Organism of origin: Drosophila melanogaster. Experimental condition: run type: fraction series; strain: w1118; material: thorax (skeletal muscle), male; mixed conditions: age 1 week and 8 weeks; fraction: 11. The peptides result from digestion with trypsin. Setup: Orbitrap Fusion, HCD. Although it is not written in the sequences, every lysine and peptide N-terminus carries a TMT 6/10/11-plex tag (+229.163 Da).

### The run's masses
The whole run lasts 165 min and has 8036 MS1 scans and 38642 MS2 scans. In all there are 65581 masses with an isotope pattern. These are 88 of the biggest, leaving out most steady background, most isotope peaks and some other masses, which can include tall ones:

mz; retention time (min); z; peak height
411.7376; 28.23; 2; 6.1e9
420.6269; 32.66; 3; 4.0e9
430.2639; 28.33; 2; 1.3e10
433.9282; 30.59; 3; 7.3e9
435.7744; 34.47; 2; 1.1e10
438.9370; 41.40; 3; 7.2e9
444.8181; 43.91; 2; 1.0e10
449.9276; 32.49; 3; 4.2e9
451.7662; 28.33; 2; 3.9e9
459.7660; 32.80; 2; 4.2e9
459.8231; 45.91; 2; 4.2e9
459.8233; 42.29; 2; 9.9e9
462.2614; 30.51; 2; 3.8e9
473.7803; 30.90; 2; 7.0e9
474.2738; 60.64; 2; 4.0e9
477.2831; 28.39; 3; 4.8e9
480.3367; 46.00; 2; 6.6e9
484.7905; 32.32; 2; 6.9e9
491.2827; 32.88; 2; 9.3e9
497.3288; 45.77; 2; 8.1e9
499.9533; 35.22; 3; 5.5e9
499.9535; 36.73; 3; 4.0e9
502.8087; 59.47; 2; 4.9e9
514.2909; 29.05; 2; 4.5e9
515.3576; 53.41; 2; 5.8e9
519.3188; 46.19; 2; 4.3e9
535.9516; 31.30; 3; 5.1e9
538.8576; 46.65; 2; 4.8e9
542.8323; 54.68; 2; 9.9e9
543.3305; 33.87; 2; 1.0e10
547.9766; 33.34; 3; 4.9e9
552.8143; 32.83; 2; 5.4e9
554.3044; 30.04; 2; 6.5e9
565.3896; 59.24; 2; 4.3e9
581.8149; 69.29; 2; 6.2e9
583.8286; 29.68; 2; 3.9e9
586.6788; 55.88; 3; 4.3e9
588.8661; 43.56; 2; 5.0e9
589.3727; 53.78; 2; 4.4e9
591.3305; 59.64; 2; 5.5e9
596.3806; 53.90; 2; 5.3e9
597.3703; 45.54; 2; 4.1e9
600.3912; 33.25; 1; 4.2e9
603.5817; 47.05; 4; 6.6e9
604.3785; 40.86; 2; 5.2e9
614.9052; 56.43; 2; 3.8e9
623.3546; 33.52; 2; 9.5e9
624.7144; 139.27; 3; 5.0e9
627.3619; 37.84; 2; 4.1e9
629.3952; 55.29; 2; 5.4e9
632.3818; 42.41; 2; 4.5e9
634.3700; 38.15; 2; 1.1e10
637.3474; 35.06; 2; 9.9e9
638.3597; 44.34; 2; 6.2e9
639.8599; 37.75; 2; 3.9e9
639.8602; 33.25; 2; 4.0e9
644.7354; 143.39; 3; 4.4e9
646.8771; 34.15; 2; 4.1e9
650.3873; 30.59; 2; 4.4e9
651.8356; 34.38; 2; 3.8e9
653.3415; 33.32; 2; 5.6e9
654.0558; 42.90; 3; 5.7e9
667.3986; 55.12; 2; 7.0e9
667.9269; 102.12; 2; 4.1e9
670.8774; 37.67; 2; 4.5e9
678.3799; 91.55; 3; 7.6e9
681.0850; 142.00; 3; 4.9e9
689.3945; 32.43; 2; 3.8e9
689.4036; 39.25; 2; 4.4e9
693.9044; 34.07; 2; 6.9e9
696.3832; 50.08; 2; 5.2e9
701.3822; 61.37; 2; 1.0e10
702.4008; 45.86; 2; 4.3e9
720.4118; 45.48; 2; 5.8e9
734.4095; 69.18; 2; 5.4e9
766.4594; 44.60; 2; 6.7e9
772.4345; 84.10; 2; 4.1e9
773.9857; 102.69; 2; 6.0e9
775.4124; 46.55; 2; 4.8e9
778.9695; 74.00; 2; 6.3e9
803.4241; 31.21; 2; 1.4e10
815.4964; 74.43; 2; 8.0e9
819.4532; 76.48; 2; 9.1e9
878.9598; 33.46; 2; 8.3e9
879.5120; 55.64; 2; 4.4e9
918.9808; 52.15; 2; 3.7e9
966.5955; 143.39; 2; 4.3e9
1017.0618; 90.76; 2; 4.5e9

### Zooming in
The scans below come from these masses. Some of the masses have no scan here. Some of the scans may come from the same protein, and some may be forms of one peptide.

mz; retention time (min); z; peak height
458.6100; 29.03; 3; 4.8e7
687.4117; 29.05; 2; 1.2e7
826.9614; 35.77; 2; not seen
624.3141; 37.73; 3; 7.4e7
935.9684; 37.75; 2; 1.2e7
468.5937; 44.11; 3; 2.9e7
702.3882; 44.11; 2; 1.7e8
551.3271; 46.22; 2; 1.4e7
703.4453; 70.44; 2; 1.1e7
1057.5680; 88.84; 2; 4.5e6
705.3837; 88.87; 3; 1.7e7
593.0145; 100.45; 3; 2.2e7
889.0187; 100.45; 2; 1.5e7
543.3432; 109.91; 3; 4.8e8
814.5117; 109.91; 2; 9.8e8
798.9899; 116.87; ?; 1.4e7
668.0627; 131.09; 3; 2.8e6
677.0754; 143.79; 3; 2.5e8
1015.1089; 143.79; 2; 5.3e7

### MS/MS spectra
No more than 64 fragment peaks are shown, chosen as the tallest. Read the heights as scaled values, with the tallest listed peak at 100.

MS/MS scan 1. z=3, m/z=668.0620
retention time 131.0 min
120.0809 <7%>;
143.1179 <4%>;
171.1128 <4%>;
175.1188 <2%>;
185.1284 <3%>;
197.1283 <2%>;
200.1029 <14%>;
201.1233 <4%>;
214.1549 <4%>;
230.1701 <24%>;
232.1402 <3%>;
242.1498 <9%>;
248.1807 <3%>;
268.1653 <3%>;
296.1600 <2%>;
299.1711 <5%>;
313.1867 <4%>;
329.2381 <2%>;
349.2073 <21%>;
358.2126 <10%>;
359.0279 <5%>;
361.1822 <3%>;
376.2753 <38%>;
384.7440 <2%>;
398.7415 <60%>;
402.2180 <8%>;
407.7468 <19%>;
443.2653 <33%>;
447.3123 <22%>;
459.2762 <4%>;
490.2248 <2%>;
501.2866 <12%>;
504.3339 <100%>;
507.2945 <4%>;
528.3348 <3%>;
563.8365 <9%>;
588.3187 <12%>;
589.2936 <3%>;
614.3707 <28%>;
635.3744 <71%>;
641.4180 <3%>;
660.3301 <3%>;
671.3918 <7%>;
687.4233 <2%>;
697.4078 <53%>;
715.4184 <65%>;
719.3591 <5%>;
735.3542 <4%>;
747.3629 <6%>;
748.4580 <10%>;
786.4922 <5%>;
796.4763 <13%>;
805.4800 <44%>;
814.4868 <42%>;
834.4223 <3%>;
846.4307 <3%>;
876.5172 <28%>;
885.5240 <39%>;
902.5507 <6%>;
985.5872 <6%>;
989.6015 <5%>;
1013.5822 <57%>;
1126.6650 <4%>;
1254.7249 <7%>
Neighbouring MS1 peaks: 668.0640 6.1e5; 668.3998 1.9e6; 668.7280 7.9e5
Explained peaks: 376.2753 [y1 +K], 447.3123 [y2 +A], 504.3339 [y3 +G], 635.3744 [y4 +M], 748.4580 [y5 +I], 805.4800 [y6 +G], 876.5172 [y7 +A], 989.6015 [y8 +I], 402.2180 [b2 +GD], 501.2866 [b3 +V], 614.3707 [b4 +L], 715.4184 [b5 +T], 814.4868 [b6 +V], 885.5240 [b7 +A], 1013.5822 [b8 +Q], 1126.6650 [b9 +I], 1254.7249 [b11 +AG], 697.4078 [b5-H2O], 796.4763 [b6-H2O], 687.4233 [a5], 786.4922 [a6], 985.5872 [a8], 143.1179 [VA-CO internal], 171.1128 [VA internal], 185.1284 [IA internal], 200.1029 [AQ internal], 201.1233 [TV internal], 214.1549 [QI-CO internal], 242.1498 [QI internal], 299.1711 [VAQ internal], 313.1867 [AQI internal], 230.1701 [whole tag]
ID: GDVLTVAQIAGIMGAK (99%)
From: Molybdenum cofactor biosynthesis protein 1 (Mocs1, Q8IQF1)

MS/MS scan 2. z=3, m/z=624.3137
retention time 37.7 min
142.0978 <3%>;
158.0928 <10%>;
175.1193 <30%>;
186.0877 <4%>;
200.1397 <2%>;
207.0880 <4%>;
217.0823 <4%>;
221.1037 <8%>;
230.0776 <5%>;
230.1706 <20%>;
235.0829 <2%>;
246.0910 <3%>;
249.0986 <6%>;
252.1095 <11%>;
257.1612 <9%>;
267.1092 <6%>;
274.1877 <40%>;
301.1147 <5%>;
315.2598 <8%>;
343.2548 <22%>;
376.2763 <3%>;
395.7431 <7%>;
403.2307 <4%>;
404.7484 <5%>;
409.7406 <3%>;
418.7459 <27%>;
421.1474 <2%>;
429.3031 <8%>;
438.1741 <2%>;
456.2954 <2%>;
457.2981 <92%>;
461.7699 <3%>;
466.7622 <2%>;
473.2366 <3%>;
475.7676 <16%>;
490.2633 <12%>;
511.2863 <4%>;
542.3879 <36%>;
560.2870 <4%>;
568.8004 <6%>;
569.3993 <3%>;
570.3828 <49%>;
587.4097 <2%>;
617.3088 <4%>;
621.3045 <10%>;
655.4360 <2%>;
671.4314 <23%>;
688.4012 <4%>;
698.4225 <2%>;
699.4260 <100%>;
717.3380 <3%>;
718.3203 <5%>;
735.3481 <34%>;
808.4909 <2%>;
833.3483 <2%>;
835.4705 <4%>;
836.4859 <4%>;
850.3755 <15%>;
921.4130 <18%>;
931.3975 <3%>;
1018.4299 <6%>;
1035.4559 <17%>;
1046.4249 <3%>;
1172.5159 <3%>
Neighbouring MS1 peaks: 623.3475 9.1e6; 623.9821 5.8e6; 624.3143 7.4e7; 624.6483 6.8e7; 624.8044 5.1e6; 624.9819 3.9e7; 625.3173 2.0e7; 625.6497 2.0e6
Explained peaks: 175.1193 [y1 +R], 274.1877 [y2 +V], 403.2307 [y3 +E], 490.2633 [y4 +S], 621.3045 [y5 +M], 735.3481 [y6 +N], 850.3755 [y7 +D], 921.4130 [y8 +A], 1035.4559 [y9 +N], 1172.5159 [y10 +H], 343.2548 [b1 +L], 457.2981 [b2 +N], 570.3828 [b3 +I], 699.4260 [b4 +E], 836.4859 [b5 +H], 418.7459 [b5^2], 475.7676 [b6^2 +N], 511.2863 [b7^2 +A], 568.8004 [b8^2 +D], 158.0928 [y1-NH3], 257.1612 [y2-NH3], 473.2366 [y4-NH3], 717.3380 [y6-H2O], 718.3203 [y6-NH3], 833.3483 [y7-NH3], 1018.4299 [y9-NH3], 409.7406 [b5-H2O^2], 466.7622 [b6-H2O^2], 560.2870 [b8-NH3^2], 617.3088 [b9-NH3^2], 315.2598 [a1], 429.3031 [a2], 542.3879 [a3], 671.4314 [a4], 808.4909 [a5], 186.0877 [NA internal], 217.0823 [SE internal], 230.0776 [DN internal], 246.0910 [NM internal], 249.0986 [EH-H2O internal], 252.1095 [HN internal], 267.1092 [EH internal], 301.1147 [NAD internal], 438.1741 [HNAD internal], 230.1706 [whole tag]
ID: LNIEHNADNMSEVR (99%)
From: GM14286p (Pdp, Q9W3Q1)

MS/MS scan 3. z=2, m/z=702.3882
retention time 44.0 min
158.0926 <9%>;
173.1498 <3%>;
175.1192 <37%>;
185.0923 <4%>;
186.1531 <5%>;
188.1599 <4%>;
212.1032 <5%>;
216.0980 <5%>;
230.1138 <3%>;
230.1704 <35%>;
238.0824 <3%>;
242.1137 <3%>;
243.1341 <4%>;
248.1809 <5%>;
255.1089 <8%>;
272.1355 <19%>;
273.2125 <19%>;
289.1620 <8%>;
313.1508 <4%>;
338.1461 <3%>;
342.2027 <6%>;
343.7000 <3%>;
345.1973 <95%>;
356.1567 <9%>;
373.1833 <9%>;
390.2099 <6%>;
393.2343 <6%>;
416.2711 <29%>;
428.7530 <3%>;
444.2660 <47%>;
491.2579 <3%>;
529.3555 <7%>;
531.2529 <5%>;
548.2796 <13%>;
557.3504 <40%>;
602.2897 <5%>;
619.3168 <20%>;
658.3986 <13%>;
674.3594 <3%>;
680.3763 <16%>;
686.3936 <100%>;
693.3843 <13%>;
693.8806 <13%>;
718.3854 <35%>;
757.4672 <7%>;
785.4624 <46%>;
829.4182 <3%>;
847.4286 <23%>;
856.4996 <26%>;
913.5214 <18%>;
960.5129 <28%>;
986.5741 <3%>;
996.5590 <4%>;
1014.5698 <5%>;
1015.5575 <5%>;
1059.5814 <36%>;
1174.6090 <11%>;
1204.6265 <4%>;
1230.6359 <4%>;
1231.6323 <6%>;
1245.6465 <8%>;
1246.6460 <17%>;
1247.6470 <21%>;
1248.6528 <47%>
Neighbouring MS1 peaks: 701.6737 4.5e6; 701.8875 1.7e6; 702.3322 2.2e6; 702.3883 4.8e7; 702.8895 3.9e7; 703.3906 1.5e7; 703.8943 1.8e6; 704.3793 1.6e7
Explained peaks: 175.1192 [y1 +R], 289.1620 [y2 +N], 390.2099 [y3 +T], 491.2579 [y4 +T], 548.2796 [y5 +G], 619.3168 [y6 +A], 718.3854 [y7 +V], 847.4286 [y8 +E], 960.5129 [y9 +L], 1059.5814 [y10 +V], 345.1973 [b1 +D], 444.2660 [b2 +V], 557.3504 [b3 +L], 686.3936 [b4 +E], 785.4624 [b5 +V], 856.4996 [b6 +A], 913.5214 [b7 +G], 1014.5698 [b8 +T], 158.0926 [y1-NH3], 272.1355 [y2-NH3], 373.1833 [y3-NH3], 531.2529 [y5-NH3], 602.2897 [y6-NH3], 829.4182 [y8-H2O], 996.5590 [b8-H2O], 416.2711 [a2], 529.3555 [a3], 658.3986 [a4], 757.4672 [a5], 986.5741 [a8], 693.3843 [precursor-H2O^2], 693.8806 [precursor-NH3^2], 212.1032 [AGT-H2O internal], 216.0980 [TN internal], 230.1138 [AGT internal], 243.1341 [LE internal], 342.2027 [VLE internal], 230.1704 [whole tag]
ID: DVLEVAGTTNR (99%)
From: Glycogen-binding subunit 76A (Gbs-76A, Q9VVY3)

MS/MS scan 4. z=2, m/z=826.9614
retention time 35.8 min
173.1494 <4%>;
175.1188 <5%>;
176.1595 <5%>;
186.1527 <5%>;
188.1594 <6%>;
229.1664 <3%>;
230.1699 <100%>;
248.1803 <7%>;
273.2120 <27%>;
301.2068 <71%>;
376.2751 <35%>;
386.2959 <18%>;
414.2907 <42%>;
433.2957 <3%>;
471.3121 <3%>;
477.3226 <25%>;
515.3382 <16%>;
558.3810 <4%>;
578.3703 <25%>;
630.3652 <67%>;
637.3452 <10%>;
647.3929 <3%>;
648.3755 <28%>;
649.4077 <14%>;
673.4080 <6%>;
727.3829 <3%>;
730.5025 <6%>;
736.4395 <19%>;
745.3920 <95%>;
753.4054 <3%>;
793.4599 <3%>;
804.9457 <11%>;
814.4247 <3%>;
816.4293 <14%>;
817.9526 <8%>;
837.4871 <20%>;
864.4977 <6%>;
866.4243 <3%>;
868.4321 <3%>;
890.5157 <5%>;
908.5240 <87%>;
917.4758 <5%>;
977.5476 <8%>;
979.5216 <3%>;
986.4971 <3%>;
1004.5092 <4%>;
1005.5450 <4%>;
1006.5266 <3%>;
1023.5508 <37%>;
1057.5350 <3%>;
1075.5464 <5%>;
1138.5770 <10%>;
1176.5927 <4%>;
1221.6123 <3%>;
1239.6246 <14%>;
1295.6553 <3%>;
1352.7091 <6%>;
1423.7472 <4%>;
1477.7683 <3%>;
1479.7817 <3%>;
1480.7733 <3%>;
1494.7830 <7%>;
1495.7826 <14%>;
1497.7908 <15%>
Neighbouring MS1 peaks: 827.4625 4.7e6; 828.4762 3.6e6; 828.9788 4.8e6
Explained peaks: 376.2751 [y1 +K], 477.3226 [y2 +T], 578.3703 [y3 +T], 649.4077 [y4 +A], 736.4395 [y5 +S], 837.4871 [y6 +T], 908.5240 [y7 +A], 1023.5508 [y8 +D], 1138.5770 [y9 +D], 1239.6246 [y10 +T], 1352.7091 [y11 +I], 301.2068 [b1 +A], 414.2907 [b2 +I], 515.3382 [b3 +T], 630.3652 [b4 +D], 745.3920 [b5 +D], 816.4293 [b6 +A], 917.4758 [b7 +T], 1004.5092 [b8 +S], 1075.5464 [b9 +A], 1176.5927 [b10 +T], 890.5157 [y7-H2O], 1005.5450 [y8-H2O], 1006.5266 [y8-NH3], 1221.6123 [y10-H2O], 727.3829 [b5-H2O], 986.4971 [b8-H2O], 1057.5350 [b9-H2O], 273.2120 [a1], 386.2959 [a2], 817.9526 [precursor-H2O^2], 230.1699 [whole tag]
ID: AITDDATSATTK (99%)
From: MIP08125p (tmod-RC, C0PV34)

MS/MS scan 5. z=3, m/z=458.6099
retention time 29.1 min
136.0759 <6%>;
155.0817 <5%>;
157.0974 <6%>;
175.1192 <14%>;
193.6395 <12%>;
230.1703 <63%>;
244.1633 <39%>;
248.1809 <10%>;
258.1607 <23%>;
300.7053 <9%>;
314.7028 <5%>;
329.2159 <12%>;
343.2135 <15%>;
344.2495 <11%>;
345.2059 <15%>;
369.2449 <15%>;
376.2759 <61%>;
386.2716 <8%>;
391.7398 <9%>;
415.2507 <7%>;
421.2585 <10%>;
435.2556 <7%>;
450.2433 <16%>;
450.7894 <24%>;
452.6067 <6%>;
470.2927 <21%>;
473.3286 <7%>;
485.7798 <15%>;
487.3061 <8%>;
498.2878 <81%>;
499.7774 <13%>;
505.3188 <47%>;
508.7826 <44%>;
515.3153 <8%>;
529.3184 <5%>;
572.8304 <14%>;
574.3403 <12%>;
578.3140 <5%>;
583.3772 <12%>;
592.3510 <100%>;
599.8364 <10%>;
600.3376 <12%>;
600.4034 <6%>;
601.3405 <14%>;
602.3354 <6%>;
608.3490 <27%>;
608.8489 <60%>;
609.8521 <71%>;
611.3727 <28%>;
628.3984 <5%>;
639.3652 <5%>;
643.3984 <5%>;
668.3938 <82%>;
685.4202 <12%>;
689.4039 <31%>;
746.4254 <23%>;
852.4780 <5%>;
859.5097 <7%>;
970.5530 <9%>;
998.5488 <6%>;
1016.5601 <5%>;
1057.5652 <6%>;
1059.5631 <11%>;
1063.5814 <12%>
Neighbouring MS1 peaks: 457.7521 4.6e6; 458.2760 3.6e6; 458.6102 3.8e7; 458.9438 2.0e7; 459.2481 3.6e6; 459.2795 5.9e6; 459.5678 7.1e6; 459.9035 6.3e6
Explained peaks: 376.2759 [y1 +K], 505.3188 [y2 +E], 592.3510 [y3 +S], 689.4039 [y4 +P], 345.2059 [y4^2], 746.4254 [y5 +G], 859.5097 [y6 +L], 386.2716 [b1 +R], 193.6395 [b1^2], 515.3153 [b2 +E], 258.1607 [b2^2], 628.3984 [b3 +L], 314.7028 [b3^2], 685.4202 [b4 +G], 343.2135 [b4^2], 391.7398 [b5^2 +P], 435.2556 [b6^2 +S], 998.5488 [b7 +E], 499.7774 [b7^2], 487.3061 [y2-H2O], 574.3403 [y3-H2O], 485.7798 [y7-H2O^2], 498.2878 [b2-NH3], 611.3727 [b3-NH3], 668.3938 [b4-NH3], 852.4780 [b6-NH3], 600.4034 [a3], 970.5530 [a7], 452.6067 [precursor-H2O^3], 155.0817 [GP internal], 230.1703 [whole tag]
ID: RELGPSEK (99%)
From: polyribonucleotide nucleotidyltransferase (PNPase, Q5U1D1)

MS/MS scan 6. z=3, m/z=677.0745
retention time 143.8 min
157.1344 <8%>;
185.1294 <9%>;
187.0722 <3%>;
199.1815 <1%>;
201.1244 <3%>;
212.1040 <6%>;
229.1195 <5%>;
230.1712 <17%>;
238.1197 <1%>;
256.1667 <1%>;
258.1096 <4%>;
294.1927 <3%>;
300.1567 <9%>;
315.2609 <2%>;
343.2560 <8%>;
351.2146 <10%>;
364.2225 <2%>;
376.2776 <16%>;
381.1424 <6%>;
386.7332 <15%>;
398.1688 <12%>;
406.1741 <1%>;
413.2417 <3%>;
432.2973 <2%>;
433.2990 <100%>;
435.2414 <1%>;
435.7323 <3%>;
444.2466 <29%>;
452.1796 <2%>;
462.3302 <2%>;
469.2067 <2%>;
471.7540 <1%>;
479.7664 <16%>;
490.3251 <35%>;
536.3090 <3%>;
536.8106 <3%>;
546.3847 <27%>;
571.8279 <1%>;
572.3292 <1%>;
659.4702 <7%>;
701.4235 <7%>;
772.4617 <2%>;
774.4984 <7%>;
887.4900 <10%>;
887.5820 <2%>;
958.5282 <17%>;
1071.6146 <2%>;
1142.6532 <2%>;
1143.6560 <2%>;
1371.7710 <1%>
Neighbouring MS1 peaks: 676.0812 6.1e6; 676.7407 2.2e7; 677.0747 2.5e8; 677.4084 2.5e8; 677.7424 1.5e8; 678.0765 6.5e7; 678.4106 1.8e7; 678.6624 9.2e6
Explained peaks: 376.2776 [y1 +K], 433.2990 [y2 +G], 546.3847 [y3 +L], 659.4702 [y4 +L], 774.4984 [y5 +D], 887.5820 [y6 +L], 343.2560 [b1 +L], 490.3251 [b2 +F], 701.4235 [b4 +PN], 772.4617 [b5 +A], 887.4900 [b6 +D], 958.5282 [b7 +A], 1071.6146 [b8 +L], 1142.6532 [b9 +A], 315.2609 [a1], 462.3302 [a2], 157.1344 [AL-CO internal], 185.1294 [AL internal], 187.0722 [AD internal], 201.1244 [LD-CO internal], 212.1040 [PN internal], 229.1195 [LD internal], 256.1667 [ALA internal], 258.1096 [ADA internal], 300.1567 [DAL internal], 398.1688 [PNAD internal], 413.2417 [LALD internal], 469.2067 [PNADA internal], 230.1712 [whole tag], 1143.6560 [b9 M+1]
ID: LFPNADALALDLLGK (99%)
From: Mitogen-activated protein kinase ERK-A (rl, P40417)

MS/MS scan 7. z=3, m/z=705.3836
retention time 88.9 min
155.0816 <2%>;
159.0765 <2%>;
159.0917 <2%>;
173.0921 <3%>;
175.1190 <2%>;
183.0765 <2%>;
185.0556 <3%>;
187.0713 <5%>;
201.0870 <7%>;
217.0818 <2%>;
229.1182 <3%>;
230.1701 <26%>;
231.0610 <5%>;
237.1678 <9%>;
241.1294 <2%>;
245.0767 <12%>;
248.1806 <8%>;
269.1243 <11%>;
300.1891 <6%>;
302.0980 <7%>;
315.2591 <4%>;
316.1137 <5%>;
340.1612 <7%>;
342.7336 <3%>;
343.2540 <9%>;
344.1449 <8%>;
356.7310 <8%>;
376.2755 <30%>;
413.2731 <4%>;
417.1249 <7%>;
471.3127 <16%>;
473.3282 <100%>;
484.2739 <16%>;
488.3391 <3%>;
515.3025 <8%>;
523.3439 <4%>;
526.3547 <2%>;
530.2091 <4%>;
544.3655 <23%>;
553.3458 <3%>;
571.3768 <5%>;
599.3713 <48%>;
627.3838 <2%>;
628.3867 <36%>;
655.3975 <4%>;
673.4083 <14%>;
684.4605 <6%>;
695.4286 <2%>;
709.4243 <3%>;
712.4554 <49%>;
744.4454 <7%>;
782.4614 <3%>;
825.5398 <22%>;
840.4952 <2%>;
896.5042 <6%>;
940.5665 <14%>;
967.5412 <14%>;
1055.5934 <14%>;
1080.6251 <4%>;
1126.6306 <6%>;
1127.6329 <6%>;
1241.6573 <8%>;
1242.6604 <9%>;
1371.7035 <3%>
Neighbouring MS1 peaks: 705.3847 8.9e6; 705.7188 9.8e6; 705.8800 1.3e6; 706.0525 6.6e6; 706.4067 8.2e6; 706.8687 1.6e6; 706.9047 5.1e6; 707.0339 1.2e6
Explained peaks: 376.2755 [y1 +K], 473.3282 [y2 +P], 237.1678 [y2^2], 544.3655 [y3 +A], 673.4083 [y4 +E], 744.4454 [y5 +A], 343.2540 [b1 +I], 471.3127 [b2 +Q], 599.3713 [b3 +Q], 712.4554 [b4 +I], 825.5398 [b5 +L], 940.5665 [b6 +D], 1055.5934 [b7 +D], 1126.6306 [b8 +A], 1241.6573 [b9 +D], 526.3547 [y3-H2O], 655.3975 [y4-H2O], 695.4286 [b4-NH3], 315.2591 [a1], 571.3768 [a3], 684.4605 [a4], 159.0765 [DA-CO internal], 173.0921 [EA-CO internal], 183.0765 [EA-H2O internal], 187.0713 [DA internal], 201.0870 [EA internal], 217.0818 [DE-CO internal], 229.1182 [LD internal], 231.0610 [DD internal], 245.0767 [DE internal], 302.0980 [DDA internal], 316.1137 [ADE internal], 344.1449 [LDD internal], 417.1249 [DDAD internal], 230.1701 [whole tag], 1127.6329 [b8 M+1], 1242.6604 [b9 M+1]
ID: IQQILDDADEAEAPK (99%)
From: Insulator binding factor 1, isoform A (Ibf1, Q9VHG5)

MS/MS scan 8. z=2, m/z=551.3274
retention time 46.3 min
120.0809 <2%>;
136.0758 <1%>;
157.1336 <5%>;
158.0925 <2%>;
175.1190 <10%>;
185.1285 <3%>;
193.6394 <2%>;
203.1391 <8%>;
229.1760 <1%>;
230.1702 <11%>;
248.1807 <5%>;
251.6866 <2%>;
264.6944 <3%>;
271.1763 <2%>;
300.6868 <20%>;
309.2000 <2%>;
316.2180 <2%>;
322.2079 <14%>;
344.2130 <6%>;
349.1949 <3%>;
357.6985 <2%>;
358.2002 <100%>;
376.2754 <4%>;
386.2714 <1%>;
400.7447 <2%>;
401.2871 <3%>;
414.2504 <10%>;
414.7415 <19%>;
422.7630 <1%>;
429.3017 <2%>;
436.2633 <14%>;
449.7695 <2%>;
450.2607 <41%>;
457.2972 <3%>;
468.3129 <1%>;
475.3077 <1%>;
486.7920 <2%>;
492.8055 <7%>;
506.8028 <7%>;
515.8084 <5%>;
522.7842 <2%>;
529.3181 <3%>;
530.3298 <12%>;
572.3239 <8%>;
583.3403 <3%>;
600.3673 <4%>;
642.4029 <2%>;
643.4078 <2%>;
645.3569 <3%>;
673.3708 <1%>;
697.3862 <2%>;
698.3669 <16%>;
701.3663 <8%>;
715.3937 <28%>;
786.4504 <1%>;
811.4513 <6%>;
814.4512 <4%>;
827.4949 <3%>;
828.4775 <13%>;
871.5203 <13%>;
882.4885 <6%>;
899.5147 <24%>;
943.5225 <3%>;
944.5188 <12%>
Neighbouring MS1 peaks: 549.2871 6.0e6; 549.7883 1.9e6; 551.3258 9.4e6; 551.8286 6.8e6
Explained peaks: 175.1190 [y1 +R], 401.2871 [y3 +LI], 530.3298 [y4 +E], 645.3569 [y5 +D], 344.2130 [b1 +N], 457.2972 [b2 +L], 572.3239 [b3 +D], 701.3663 [b4 +E], 814.4512 [b5 +L], 158.0925 [y1-NH3], 271.1763 [y2-NH3], 316.2180 [a1], 429.3017 [a2], 673.3708 [a4], 786.4504 [a5], 230.1702 [whole tag]
ID: NLDELIR (30%) or NIDELLR (30%) or NIDEIIR (30%)
From: Protostome-specific GEF, isoform E (PsGEF, Q7KVY9)

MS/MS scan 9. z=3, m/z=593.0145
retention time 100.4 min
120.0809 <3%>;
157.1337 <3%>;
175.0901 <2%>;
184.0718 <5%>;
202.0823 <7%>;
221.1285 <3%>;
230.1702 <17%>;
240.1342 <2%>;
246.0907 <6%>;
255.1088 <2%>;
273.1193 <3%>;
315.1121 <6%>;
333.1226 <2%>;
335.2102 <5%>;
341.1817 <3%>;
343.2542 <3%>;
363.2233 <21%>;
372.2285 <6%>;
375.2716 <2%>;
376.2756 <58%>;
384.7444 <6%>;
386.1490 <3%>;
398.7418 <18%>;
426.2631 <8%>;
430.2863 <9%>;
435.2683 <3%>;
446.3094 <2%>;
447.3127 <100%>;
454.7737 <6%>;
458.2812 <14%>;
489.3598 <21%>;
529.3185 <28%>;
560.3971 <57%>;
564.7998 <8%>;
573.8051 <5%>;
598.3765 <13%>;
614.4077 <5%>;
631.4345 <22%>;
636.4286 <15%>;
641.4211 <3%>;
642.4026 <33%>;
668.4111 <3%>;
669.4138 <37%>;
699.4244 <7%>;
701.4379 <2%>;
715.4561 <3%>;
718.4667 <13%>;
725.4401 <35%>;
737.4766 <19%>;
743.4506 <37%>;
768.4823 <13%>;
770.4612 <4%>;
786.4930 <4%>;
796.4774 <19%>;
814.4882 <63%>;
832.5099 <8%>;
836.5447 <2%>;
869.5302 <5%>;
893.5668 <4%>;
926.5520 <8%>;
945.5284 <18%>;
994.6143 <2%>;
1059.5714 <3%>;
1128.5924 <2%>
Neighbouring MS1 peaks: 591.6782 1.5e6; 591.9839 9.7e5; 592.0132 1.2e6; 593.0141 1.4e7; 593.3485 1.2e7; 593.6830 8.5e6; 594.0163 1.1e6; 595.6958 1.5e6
Explained peaks: 376.2756 [y1 +K], 447.3127 [y2 +A], 560.3971 [y3 +I], 631.4345 [y4 +A], 718.4667 [y5 +S], 832.5099 [y6 +N], 343.2542 [b1 +L], 458.2812 [b2 +D], 529.3185 [b3 +A], 642.4026 [b4 +L], 743.4506 [b5 +T], 814.4882 [b6 +A], 945.5284 [b7 +M], 1059.5714 [b8 +N], 614.4077 [y4-NH3], 701.4379 [y5-NH3], 725.4401 [b5-H2O], 796.4774 [b6-H2O], 1128.5924 [b9-H2O], 430.2863 [a2], 715.4561 [a5], 786.4930 [a6], 184.0718 [NS-H2O internal], 202.0823 [NS internal], 246.0907 [MN internal], 255.1088 [NSA-H2O internal], 273.1193 [NSA internal], 315.1121 [MNS-H2O internal], 333.1226 [MNS internal], 230.1702 [whole tag]
ID: LDALTAMNSAIAK (99%)
From: 26S proteasome non-ATPase regulatory subunit 5 (CG12096, Q9VYG1)

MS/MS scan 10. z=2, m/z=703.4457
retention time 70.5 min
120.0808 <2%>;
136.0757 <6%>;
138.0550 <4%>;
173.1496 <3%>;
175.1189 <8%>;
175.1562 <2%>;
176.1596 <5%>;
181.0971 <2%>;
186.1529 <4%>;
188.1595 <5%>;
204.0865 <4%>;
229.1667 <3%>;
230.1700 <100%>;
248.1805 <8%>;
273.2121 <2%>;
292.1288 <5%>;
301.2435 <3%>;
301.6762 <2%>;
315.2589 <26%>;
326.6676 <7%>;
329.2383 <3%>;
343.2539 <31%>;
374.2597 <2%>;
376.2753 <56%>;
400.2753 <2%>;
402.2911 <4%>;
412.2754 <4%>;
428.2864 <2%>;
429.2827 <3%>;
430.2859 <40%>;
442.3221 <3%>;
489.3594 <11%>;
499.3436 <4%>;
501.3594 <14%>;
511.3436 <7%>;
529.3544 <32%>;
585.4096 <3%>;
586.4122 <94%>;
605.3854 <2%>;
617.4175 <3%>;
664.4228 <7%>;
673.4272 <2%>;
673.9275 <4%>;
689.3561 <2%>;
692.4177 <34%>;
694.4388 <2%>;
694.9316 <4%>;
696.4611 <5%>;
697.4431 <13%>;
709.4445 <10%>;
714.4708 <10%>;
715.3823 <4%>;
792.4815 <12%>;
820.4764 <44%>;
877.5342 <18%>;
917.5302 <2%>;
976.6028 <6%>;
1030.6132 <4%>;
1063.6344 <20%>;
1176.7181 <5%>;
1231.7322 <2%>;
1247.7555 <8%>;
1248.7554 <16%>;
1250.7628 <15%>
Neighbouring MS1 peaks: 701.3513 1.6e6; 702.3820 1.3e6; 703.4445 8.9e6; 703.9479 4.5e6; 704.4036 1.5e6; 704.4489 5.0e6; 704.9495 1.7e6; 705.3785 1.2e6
Explained peaks: 376.2753 [y1 +K], 489.3594 [y2 +L], 586.4122 [y3 +P], 714.4708 [y4 +Q], 877.5342 [y5 +Y], 976.6028 [y6 +V], 1063.6344 [y7 +S], 343.2539 [b1 +I], 430.2859 [b2 +S], 529.3544 [b3 +V], 692.4177 [b4 +Y], 820.4764 [b5 +Q], 917.5302 [b6 +P], 1030.6132 [b7 +L], 696.4611 [y4-H2O], 697.4431 [y4-NH3], 412.2754 [b2-H2O], 511.3436 [b3-H2O], 315.2589 [a1], 402.2911 [a2], 501.3594 [a3], 664.4228 [a4], 792.4815 [a5], 694.4388 [precursor-H2O^2], 694.9316 [precursor-NH3^2], 292.1288 [YQ internal], 136.0757 [immonium Y], 230.1700 [whole tag]
ID: ISVYQPLK (99%)
From: 26S proteasome non-ATPase regulatory subunit 5 (CG12096, Q9VYG1)

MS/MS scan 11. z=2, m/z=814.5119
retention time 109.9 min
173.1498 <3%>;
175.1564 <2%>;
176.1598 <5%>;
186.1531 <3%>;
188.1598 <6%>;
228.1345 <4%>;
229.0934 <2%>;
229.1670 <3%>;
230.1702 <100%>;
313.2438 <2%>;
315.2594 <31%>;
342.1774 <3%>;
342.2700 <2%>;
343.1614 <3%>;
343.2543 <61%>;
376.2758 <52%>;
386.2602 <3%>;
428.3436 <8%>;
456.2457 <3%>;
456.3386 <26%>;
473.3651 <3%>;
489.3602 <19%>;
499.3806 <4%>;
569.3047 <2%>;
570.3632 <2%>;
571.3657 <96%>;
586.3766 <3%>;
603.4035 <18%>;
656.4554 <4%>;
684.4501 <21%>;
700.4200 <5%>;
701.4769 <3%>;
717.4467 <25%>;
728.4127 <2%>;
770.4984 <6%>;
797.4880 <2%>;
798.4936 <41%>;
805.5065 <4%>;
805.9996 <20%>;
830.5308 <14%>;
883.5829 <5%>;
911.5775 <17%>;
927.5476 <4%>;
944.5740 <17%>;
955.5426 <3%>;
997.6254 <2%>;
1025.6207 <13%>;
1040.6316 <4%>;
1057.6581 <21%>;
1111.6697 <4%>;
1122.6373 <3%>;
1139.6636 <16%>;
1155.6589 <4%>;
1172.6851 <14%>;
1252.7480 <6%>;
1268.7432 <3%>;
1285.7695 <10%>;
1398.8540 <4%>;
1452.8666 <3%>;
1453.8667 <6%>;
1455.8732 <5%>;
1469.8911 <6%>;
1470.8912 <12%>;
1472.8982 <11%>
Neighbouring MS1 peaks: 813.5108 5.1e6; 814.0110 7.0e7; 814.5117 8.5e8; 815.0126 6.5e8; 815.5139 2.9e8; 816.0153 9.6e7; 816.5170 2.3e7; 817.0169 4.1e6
Explained peaks: 376.2758 [y1 +K], 489.3602 [y2 +I], 603.4035 [y3 +N], 717.4467 [y4 +N], 830.5308 [y5 +L], 944.5740 [y6 +N], 1057.6581 [y7 +L], 1172.6851 [y8 +D], 1285.7695 [y9 +I], 343.2543 [b1 +L], 456.3386 [b2 +I], 571.3657 [b3 +D], 684.4501 [b4 +L], 798.4936 [b5 +N], 911.5775 [b6 +L], 1025.6207 [b7 +N], 1139.6636 [b8 +N], 1252.7480 [b9 +I], 586.3766 [y3-NH3], 700.4200 [y4-NH3], 927.5476 [y6-NH3], 1040.6316 [y7-NH3], 1155.6589 [y8-NH3], 1268.7432 [y9-NH3], 1122.6373 [b8-NH3], 315.2594 [a1], 428.3436 [a2], 656.4554 [a4], 770.4984 [a5], 883.5829 [a6], 997.6254 [a7], 1111.6697 [a8], 805.5065 [precursor-H2O^2], 805.9996 [precursor-NH3^2], 228.1345 [LN internal], 229.0934 [NN internal], 342.1774 [NLN internal], 343.1614 [DLN internal], 456.2457 [IDLN internal], 230.1702 [whole tag]
ID: LIDLNLNNIK (99%)
From: MIP08125p (tmod-RC, C0PV34)

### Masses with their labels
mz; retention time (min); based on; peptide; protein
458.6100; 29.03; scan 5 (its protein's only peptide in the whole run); RELGPSEK; PNPase (rests on one peptide)
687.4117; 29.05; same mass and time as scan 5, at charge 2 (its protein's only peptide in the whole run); RELGPSEK; PNPase (rests on one peptide)
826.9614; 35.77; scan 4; AITDDATSATTK; tmod-RC
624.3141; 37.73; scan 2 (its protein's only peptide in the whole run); LNIEHNADNMSEVR; Pdp (rests on one peptide)
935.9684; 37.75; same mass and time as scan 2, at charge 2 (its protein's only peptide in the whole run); LNIEHNADNMSEVR; Pdp (rests on one peptide)
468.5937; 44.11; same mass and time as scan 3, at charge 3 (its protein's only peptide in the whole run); DVLEVAGTTNR; Gbs-76A (rests on one peptide)
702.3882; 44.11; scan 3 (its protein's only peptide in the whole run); DVLEVAGTTNR; Gbs-76A (rests on one peptide)
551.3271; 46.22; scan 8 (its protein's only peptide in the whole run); NLDELIR (I or L uncertain); PsGEF (rests on one peptide)
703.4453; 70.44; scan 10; ISVYQPLK; CG12096
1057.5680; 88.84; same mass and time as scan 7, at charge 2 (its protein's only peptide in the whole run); IQQILDDADEAEAPK; Ibf1 (rests on one peptide)
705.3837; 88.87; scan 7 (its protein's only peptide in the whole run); IQQILDDADEAEAPK; Ibf1 (rests on one peptide)
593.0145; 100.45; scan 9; LDALTAMNSAIAK; CG12096
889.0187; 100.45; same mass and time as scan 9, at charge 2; LDALTAMNSAIAK; CG12096
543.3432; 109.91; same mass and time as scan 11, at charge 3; LIDLNLNNIK; tmod-RC
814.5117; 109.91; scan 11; LIDLNLNNIK; tmod-RC
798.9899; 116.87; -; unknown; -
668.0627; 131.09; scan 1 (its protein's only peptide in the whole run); GDVLTVAQIAGIMGAK; Mocs1 (rests on one peptide)
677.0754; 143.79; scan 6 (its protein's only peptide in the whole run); LFPNADALALDLLGK; rl (rests on one peptide)
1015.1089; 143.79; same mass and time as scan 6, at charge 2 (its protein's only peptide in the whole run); LFPNADALALDLLGK; rl (rests on one peptide)

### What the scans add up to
- Scans 4 and 11: 2 peptides of MIP08125p (tmod-RC, C0PV34). These scans cover residues 2-13 and 220-229 of its 248 residues.
- Scans 9 and 10: 2 peptides of 26S proteasome non-ATPase regulatory subunit 5 (CG12096, Q9VYG1). These scans cover residues 22-34 and 284-291 of its 506 residues.